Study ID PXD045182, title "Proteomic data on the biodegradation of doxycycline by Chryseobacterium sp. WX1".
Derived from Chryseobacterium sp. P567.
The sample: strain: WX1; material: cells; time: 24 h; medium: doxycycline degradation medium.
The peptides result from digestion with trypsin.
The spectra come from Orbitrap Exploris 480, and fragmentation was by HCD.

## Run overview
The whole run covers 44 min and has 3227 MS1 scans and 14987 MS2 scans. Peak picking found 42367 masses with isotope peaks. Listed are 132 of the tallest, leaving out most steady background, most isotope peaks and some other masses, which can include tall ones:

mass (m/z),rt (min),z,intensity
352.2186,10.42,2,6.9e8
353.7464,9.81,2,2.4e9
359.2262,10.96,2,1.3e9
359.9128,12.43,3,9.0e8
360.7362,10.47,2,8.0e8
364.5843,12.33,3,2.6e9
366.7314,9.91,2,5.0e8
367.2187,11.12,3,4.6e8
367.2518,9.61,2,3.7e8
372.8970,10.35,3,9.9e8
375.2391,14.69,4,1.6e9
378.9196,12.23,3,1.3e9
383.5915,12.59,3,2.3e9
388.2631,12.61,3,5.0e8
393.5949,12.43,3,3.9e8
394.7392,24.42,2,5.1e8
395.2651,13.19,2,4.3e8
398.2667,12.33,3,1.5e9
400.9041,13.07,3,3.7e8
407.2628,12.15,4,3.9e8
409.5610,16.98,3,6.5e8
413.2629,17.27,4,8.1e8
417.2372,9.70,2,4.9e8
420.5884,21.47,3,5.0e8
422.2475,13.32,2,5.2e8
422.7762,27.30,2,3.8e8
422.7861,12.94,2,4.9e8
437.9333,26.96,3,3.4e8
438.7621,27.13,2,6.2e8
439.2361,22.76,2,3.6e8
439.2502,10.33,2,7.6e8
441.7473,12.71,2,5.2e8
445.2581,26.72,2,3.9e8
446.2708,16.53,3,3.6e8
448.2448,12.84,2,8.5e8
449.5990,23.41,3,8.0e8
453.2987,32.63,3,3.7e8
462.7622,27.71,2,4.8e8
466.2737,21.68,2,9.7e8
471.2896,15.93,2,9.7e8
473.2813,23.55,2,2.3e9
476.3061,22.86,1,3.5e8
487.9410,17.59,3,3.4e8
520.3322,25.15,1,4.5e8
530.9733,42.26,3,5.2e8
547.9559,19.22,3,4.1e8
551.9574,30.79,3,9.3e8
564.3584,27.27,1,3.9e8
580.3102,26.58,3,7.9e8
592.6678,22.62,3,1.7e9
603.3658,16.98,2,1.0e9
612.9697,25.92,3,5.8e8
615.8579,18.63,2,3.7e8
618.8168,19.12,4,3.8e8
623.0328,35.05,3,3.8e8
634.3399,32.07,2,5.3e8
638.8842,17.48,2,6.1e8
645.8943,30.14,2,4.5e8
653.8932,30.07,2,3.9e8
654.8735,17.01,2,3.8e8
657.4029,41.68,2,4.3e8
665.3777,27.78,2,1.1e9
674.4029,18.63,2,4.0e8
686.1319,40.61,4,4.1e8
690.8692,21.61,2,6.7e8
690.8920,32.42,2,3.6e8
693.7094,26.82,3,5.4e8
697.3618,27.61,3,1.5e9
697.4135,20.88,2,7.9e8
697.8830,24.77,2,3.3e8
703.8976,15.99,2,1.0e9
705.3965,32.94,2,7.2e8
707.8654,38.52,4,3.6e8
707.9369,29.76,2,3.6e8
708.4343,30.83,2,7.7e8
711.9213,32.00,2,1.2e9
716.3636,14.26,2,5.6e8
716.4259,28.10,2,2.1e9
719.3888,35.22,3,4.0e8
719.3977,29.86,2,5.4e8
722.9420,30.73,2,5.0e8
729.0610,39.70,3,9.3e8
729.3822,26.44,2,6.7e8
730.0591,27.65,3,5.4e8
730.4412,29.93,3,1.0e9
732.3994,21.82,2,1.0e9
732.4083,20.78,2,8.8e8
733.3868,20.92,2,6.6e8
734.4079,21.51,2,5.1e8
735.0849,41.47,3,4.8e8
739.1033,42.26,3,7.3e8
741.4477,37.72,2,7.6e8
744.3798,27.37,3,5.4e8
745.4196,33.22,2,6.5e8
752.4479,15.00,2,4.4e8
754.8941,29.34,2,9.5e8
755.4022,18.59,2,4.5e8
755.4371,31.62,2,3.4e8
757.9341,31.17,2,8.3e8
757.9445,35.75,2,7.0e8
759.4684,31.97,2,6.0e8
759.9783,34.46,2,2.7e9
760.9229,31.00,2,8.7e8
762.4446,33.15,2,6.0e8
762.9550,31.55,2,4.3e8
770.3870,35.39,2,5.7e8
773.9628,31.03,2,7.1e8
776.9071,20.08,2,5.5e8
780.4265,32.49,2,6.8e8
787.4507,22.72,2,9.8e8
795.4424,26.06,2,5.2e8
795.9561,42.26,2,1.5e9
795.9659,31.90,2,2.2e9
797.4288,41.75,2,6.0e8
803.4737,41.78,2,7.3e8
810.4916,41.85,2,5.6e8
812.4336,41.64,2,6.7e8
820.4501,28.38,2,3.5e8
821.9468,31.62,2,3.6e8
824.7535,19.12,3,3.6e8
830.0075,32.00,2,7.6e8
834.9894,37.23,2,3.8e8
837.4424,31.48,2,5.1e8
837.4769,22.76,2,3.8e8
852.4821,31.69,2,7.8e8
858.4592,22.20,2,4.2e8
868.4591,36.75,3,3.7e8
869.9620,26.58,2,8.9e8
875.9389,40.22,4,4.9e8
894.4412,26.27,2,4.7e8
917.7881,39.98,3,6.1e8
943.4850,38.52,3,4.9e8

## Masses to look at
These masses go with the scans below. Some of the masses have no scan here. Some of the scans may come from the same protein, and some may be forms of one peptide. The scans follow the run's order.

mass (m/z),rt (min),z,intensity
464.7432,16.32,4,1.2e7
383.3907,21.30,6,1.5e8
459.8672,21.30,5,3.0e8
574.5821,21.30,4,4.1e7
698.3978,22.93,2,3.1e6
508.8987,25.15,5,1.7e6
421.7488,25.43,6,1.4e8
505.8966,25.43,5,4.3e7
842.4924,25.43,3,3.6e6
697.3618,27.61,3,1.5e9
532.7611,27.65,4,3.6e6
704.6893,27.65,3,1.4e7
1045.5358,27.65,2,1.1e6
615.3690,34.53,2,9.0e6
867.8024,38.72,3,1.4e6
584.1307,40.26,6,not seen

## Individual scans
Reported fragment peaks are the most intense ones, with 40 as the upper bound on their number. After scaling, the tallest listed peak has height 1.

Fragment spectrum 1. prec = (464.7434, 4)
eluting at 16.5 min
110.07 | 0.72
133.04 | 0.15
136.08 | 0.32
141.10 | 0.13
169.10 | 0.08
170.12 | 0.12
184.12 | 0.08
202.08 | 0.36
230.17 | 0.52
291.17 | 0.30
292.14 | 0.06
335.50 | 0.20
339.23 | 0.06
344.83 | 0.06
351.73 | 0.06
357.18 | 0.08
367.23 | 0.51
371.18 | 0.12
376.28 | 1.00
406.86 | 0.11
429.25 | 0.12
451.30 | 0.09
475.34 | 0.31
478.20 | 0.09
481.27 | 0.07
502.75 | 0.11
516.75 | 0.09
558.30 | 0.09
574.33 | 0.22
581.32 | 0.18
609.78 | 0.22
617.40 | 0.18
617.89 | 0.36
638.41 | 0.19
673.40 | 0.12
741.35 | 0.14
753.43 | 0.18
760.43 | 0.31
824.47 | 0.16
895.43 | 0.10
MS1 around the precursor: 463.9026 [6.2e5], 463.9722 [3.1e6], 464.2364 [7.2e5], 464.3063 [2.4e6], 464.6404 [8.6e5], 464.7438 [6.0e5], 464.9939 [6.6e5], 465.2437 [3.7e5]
Rank 1: (+229.16)-HVDC(+57.02)PGHADYVK(+229.16)
Assignment confidence: 99%
Marked peaks:
110.07	imm. H
133.04	imm. C(cam)
136.08	imm. Y
184.12	b1 2+
230.17	cleaved tag
291.17	b3 2+
292.14	internal PGH
339.23	a1
344.83	b7 3+
367.23	b1
371.18	b4 2+
376.28	y1
406.86	b9 3+
475.34	y2
478.20	internal PGHAD
481.27	y6 2+
516.75	b7 2+
558.30	y8 2+
581.32	b3
609.78	b9 2+
638.41	y3
741.35	b4
753.43	y4
824.47	y5
895.43	b6

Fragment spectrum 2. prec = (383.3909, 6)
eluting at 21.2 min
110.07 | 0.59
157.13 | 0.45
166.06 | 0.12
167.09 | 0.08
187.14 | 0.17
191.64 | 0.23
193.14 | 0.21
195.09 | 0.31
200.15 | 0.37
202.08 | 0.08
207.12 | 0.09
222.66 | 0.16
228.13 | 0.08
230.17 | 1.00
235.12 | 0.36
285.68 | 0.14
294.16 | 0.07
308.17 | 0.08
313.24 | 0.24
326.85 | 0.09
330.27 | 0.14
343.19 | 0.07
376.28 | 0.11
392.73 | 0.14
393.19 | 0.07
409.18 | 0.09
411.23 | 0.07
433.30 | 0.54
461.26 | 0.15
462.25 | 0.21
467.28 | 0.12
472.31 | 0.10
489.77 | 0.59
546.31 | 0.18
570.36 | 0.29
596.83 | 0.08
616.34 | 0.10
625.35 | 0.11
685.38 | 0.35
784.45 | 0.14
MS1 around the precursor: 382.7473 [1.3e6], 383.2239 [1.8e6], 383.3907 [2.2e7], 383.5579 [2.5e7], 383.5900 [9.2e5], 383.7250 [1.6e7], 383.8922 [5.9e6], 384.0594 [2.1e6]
Rank 1: NK(+229.16)PHLNIGTIGHVDHGK(+229.16)
Assignment confidence: 99%
Marked peaks:
110.07	imm. H
167.09	internal GH-CO
195.09	internal GH
207.12	internal PH-CO
228.13	internal LN
230.17	cleaved tag
235.12	internal PH
285.68	y3 2+
294.16	internal GHV
308.17	internal IGH
326.85	y7 3+
343.19	y4 2+
376.28	y1
392.73	y5 2+
409.18	internal GHVD
433.30	y2
461.26	y6 2+
462.25	internal PHLN
467.28	b6 2+
472.31	b2
489.77	y7 2+
546.31	y8 2+
570.36	y3
596.83	y9 2+
616.34	y10-H2O 2+
625.35	y10 2+
685.38	y4
784.45	y5

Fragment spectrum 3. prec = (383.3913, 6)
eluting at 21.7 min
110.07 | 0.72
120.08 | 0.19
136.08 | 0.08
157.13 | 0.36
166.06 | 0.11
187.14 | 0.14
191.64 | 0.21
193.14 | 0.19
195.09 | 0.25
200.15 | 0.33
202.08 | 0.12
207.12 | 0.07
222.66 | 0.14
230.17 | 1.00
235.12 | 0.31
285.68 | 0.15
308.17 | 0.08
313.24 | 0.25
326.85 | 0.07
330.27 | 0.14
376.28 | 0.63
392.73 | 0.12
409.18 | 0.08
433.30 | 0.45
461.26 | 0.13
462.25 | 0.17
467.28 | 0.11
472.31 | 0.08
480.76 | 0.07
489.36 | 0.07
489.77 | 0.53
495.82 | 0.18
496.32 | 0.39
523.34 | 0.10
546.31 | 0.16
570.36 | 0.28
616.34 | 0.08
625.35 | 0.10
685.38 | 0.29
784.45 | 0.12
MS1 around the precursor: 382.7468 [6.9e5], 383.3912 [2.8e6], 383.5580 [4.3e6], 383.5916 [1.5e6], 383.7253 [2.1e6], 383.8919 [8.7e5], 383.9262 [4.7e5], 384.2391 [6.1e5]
Same precursor as scan 2. Recurring here: that scan's y4, y5, y5 2+, y6 2+, y7 2+, y7 3+, y8 2+ and y10 2+.
Rank 1: NK(+229.16)PHLNIGTIGHVDHGK(+229.16)
Assignment confidence: 99%
Marked peaks:
110.07	imm. H
195.09	internal GH
207.12	internal PH-CO
230.17	cleaved tag
235.12	internal PH
285.68	y3 2+
308.17	internal IGH
326.85	y7 3+
376.28	y1
392.73	y5 2+
409.18	internal GHVD
433.30	y2
461.26	y6 2+
462.25	internal PHLN
467.28	b6 2+
472.31	b2
480.76	y7-H2O 2+
489.77	y7 2+
546.31	y8 2+
570.36	y3
616.34	y10-H2O 2+
625.35	y10 2+
685.38	y4
784.45	y5

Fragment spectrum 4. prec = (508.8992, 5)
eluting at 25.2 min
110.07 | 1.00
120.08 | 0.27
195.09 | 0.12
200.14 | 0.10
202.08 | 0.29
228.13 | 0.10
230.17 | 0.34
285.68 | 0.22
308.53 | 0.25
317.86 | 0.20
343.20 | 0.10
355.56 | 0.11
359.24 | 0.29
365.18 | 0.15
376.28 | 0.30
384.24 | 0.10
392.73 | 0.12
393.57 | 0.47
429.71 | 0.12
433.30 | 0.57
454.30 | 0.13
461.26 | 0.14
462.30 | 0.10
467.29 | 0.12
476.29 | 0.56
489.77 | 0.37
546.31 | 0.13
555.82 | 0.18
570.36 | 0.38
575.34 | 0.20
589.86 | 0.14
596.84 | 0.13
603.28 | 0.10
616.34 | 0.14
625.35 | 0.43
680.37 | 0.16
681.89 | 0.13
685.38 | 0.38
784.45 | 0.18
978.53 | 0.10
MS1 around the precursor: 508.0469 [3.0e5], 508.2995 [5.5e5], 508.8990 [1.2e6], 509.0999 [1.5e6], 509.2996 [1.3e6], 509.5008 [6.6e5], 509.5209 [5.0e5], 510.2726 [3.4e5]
Rank 1: (+229.16)-NK(+229.16)P(+15.99)HLNIGTIGHVDHGK(+229.16)
Assignment confidence: 45%
Runners-up: (+229.16)-NK(+229.16)PH(+15.99)LNIGTIGHVDHGK(+229.16) 15%; something else 40%
Marked peaks for the first candidate:
110.07	imm. H
195.09	internal GH
200.14	internal LN-CO
228.13	internal LN
230.17	cleaved tag
285.68	y3 2+
317.86	b4 3+
343.20	y4 2+
355.56	b5 3+
376.28	y1
392.73	y5 2+
393.57	b6 3+
433.30	y2
461.26	y6 2+
467.29	b4-H2O 2+
476.29	b4 2+
489.77	y7 2+
546.31	y8 2+
570.36	y3
589.86	b6 2+
596.84	y9 2+
616.34	y10-H2O 2+
625.35	y10 2+
681.89	y11 2+
685.38	y4
784.45	y5
978.53	y7

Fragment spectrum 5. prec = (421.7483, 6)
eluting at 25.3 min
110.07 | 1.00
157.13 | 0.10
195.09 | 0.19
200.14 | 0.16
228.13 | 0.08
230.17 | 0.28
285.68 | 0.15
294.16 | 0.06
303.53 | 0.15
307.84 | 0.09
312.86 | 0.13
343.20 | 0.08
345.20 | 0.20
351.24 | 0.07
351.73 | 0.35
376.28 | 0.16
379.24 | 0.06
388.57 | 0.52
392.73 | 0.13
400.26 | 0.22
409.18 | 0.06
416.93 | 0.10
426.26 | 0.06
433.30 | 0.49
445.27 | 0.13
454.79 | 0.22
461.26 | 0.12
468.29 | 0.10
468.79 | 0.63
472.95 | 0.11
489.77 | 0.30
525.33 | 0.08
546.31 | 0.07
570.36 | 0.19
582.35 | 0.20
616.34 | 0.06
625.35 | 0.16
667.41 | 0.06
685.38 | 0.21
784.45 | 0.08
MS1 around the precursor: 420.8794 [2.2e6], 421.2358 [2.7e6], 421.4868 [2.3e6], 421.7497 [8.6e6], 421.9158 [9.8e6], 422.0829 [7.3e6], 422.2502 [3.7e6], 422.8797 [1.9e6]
Relative to scan 3, the neutral mass is about 230.14 Da heavier. The peaks in common include that scan's y3 2+, y4, y5, y5 2+, y6 2+, y7 2+, y8 2+ and y10 2+. Moved by the same mass, divided by the ion's charge: scan 3's b6 2+ to 582.35.
Rank 1: (+229.16)-N(+0.98)K(+229.16)PHLNIGTIGHVDHGK(+229.16)
Assignment confidence: 99%
Marked peaks:
110.07	imm. H
195.09	internal GH
200.14	internal LN-CO
228.13	internal LN
230.17	cleaved tag
285.68	y3 2+
294.16	internal GHV
307.84	y6 3+
312.86	b4 3+
343.20	y4 2+
345.20	b1
351.73	b2 2+
376.28	y1
388.57	b6 3+
392.73	y5 2+
400.26	b3 2+
409.18	internal GHVD
426.26	b7 3+
433.30	y2
445.27	b8 3+
461.26	y6 2+
468.79	b4 2+
489.77	y7 2+
525.33	b5 2+
546.31	y8 2+
570.36	y3
582.35	b6 2+
616.34	y10-H2O 2+
625.35	y10 2+
667.41	b8 2+
685.38	y4
784.45	y5

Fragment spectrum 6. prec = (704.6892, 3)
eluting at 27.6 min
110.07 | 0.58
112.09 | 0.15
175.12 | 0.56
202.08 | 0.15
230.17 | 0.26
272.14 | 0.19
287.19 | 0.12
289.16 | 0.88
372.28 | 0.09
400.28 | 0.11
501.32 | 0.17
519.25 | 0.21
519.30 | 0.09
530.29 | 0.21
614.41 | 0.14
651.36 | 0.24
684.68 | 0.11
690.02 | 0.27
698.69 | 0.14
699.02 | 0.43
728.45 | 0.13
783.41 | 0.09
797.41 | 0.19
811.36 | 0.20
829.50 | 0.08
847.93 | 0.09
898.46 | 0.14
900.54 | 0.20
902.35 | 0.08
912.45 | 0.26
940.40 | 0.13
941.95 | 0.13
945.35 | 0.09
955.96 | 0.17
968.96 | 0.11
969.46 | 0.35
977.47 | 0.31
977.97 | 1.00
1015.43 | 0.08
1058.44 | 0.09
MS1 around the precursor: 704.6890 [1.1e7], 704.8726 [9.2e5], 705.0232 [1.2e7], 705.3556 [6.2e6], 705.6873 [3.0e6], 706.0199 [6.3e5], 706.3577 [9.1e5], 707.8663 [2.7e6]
Rank 1: (+229.16)-GITINTAHIEYETENR with a sodium ion in place of a proton (+21.982 Da) (unlocalised)
Assignment confidence: 90%
Marked peaks:
110.07	imm. H
112.09	imm. R-NH3
175.12	y1
230.17	cleaved tag
272.14	y2-NH3
287.19	b1
289.16	y2
372.28	a2
400.28	b2
501.32	b3
519.25	y4
519.30	b8 2+
614.41	b4
651.36	b10 2+
698.69	precursor-H2O 3+
699.02	precursor-NH3 3+
728.45	b5
797.41	b12 2+
811.36	y6
829.50	b6
847.93	b13 2+
900.54	b7
912.45	b14 2+
945.35	y7-NH3
1058.44	y8-NH3

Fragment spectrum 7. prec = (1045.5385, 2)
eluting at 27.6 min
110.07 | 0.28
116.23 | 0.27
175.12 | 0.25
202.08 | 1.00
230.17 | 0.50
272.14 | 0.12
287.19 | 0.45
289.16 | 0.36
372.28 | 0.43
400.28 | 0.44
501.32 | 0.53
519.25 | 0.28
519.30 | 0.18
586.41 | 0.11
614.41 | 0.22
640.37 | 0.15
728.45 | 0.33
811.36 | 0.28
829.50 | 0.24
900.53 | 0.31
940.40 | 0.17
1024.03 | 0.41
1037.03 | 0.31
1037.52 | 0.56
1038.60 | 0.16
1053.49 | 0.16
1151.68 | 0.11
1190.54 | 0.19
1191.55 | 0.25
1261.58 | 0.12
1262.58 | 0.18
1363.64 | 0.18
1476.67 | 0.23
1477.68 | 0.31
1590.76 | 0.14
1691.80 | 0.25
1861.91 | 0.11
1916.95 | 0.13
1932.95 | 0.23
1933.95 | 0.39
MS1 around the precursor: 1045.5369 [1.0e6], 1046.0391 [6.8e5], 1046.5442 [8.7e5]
Against scan 6, the neutral mass is about 21.98 Da lighter. Shared peaks include scan 6's b5, b6, b7, b8 2+, y1, y2, y4 and y6. Shifted by that mass, divided by the ion's charge: scan 6's b10 2+ to 640.37.
Rank 1: (+229.16)-GITINTAHIEYETENR
Assignment confidence: 99%
Marked peaks:
110.07	imm. H
175.12	y1
230.17	cleaved tag
272.14	y2-NH3
287.19	b1
289.16	y2
372.28	a2
400.28	b2
501.32	b3
519.25	y4
519.30	b8 2+
586.41	a4
614.41	b4
640.37	b10 2+
728.45	b5
811.36	y6
829.50	b6
900.53	b7
940.40	y7
1037.03	precursor-NH3 2+
1053.49	y8
1190.54	y9
1191.55	y9 M+1
1261.58	y10
1262.58	y10 M+1
1476.67	y12
1477.68	y12 M+1

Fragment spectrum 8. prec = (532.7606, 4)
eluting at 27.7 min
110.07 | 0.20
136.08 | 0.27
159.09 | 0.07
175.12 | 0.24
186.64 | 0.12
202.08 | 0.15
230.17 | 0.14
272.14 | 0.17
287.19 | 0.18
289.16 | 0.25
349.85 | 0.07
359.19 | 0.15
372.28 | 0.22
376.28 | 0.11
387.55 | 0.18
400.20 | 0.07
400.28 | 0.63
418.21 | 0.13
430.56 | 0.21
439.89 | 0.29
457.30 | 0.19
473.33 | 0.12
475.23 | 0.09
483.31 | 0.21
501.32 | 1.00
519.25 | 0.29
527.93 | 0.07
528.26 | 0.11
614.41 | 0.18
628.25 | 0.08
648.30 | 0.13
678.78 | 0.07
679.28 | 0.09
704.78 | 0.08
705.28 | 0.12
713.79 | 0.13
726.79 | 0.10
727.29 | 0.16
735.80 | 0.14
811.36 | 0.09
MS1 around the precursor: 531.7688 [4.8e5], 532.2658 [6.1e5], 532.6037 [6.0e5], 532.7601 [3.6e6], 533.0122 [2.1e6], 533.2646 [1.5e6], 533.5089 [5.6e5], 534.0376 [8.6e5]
Against scan 7, the neutral mass is about 37.95 Da heavier. Shared peaks include scan 7's b1, b2, b3, b4, y1, y2, y4 and y6.
Rank 1: (+229.16)-GITINTAHIEYETENR plus a calcium ion in place of two protons (+37.947 Da), site not determined
Assignment confidence: 90%
Marked peaks:
110.07	imm. H
136.08	imm. Y
175.12	y1
230.17	cleaved tag
272.14	y2-NH3
287.19	b1
289.16	y2
372.28	a2
400.20	y3-H2O
400.28	b2
418.21	y3
473.33	a3
483.31	b3-H2O
501.32	b3
519.25	y4
528.26	precursor-H2O 4+
614.41	b4
648.30	y5
811.36	y6

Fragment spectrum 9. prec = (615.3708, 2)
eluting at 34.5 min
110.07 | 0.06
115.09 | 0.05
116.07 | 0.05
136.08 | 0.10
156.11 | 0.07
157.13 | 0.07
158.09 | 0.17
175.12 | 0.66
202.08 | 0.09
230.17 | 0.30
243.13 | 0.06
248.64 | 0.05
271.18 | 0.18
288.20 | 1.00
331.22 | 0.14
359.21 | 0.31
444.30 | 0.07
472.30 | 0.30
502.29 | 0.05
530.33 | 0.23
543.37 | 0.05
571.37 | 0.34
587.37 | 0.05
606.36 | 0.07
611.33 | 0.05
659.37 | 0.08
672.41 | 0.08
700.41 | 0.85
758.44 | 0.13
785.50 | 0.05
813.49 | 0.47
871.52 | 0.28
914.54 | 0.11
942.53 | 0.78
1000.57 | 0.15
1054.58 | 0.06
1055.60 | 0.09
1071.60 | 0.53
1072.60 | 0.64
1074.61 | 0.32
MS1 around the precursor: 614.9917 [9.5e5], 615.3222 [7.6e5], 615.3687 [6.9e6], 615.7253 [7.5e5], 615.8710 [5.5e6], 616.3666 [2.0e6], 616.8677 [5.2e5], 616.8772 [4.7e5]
Rank 1: (+229.16)-ELVELELR
Assignment confidence: 99%
Marked peaks:
158.09	y1-NH3
175.12	y1
230.17	cleaved tag
243.13	internal EL
271.18	y2-NH3
288.20	y2
331.22	a1
359.21	b1
444.30	a2
472.30	b2
530.33	y4
543.37	a3
571.37	b3
606.36	precursor-H2O 2+
659.37	y5
672.41	a4
700.41	b4
758.44	y6
785.50	a5
813.49	b5
871.52	y7
914.54	a6
942.53	b6

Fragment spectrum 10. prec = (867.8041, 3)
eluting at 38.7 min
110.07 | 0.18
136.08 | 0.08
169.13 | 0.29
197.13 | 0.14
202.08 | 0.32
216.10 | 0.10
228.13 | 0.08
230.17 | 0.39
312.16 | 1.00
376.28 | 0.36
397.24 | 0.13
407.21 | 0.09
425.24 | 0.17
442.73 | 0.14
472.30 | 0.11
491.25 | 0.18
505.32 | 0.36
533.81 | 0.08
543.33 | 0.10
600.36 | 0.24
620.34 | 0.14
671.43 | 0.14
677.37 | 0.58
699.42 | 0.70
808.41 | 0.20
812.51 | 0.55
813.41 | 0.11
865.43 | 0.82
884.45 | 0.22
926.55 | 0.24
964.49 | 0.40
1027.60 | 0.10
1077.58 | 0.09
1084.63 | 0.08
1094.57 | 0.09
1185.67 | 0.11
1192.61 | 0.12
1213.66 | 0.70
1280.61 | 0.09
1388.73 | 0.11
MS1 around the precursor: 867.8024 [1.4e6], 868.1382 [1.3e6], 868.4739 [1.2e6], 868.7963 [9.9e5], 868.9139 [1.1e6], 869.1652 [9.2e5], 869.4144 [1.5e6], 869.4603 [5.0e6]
Rank 1: (+229.16)-IEAGIINTGDPVDIVGMGDEK(+229.16)
Assignment confidence: 90%
Marked peaks:
169.13	internal PV-CO
197.13	internal PV
216.10	internal NT
228.13	internal IN
230.17	cleaved tag
312.16	internal DPV
376.28	y1
425.24	internal PVDI
472.30	b2
505.32	y2
543.33	b3
600.36	b4
620.34	y3
677.37	y4
808.41	y5
865.43	y6
964.49	y7
1077.58	y8
1185.67	a10
1192.61	y9
1213.66	b10
1388.73	y11

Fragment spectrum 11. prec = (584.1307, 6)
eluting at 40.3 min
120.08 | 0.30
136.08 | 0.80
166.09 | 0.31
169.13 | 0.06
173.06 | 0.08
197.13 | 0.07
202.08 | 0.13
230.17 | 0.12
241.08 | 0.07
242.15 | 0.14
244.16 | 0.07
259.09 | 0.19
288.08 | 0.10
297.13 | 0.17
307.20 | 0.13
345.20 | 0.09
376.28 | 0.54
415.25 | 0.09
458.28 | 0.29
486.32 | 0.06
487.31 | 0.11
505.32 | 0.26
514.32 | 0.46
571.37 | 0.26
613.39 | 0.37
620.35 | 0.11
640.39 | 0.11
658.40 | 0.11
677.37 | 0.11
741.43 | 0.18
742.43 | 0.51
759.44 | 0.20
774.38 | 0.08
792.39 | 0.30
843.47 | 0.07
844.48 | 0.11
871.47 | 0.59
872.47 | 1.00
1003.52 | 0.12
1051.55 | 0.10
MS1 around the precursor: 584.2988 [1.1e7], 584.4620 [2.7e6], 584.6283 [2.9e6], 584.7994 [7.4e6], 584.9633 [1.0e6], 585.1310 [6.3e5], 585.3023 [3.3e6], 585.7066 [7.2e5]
Rank 1: (+229.16)-DLLSTYEYDGDNSPVIQGSALGALNGDEK(+229.16)
Assignment confidence: 90%
Marked peaks:
136.08	imm. Y
230.17	cleaved tag
242.15	internal ALG
244.16	y2-H2O 2+
288.08	internal DGD
345.20	b1
376.28	y1
458.28	b2
487.31	y2-H2O
505.32	y2
571.37	b3
620.35	y3
640.39	b4-H2O
658.40	b4
677.37	y4
741.43	b5-H2O
759.44	b5
774.38	y5-NH3
1051.55	b7

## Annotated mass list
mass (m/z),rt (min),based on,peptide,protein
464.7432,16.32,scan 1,(+229.16)-HVDC(+57.02)PGHADYVK(+229.16),tuf
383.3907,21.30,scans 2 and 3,NK(+229.16)PHLNIGTIGHVDHGK(+229.16),tuf
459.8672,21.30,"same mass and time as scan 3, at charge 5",NK(+229.16)PHLNIGTIGHVDHGK(+229.16),tuf
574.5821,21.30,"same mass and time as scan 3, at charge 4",NK(+229.16)PHLNIGTIGHVDHGK(+229.16),tuf
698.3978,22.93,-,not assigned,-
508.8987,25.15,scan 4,(+229.16)-NK(+229.16)P(+15.99)HLNIGTIGHVDHGK(+229.16) (only a guess),"tuf, if the peptide is right"
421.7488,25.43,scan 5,(+229.16)-N(+0.98)K(+229.16)PHLNIGTIGHVDHGK(+229.16),tuf
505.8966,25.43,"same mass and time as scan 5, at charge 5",(+229.16)-N(+0.98)K(+229.16)PHLNIGTIGHVDHGK(+229.16),tuf
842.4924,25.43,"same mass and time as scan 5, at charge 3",(+229.16)-N(+0.98)K(+229.16)PHLNIGTIGHVDHGK(+229.16),tuf
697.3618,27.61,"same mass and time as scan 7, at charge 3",(+229.16)-GITINTAHIEYETENR,tuf
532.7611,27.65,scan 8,"(+229.16)-GITINTAHIEYETENR and a calcium ion in place of two protons (+37.947 Da), position not fixed by the fragments",tuf
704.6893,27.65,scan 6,"(+229.16)-GITINTAHIEYETENR plus a sodium ion in place of a proton (+21.982 Da), site not determined",tuf
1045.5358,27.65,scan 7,(+229.16)-GITINTAHIEYETENR,tuf
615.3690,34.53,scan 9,(+229.16)-ELVELELR,tuf
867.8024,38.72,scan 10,(+229.16)-IEAGIINTGDPVDIVGMGDEK(+229.16),a variant or close relative of tuf
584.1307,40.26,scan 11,(+229.16)-DLLSTYEYDGDNSPVIQGSALGALNGDEK(+229.16),tuf

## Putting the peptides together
- Scans 1, 2, 3, 5, 6, 7, 8, 9, 10 and 11: 6 peptides of Elongation factor Tu (tuf, A0A0N0ZV85, Chryseobacterium indologenes) or of its close relatives. Scan 4 may belong here too.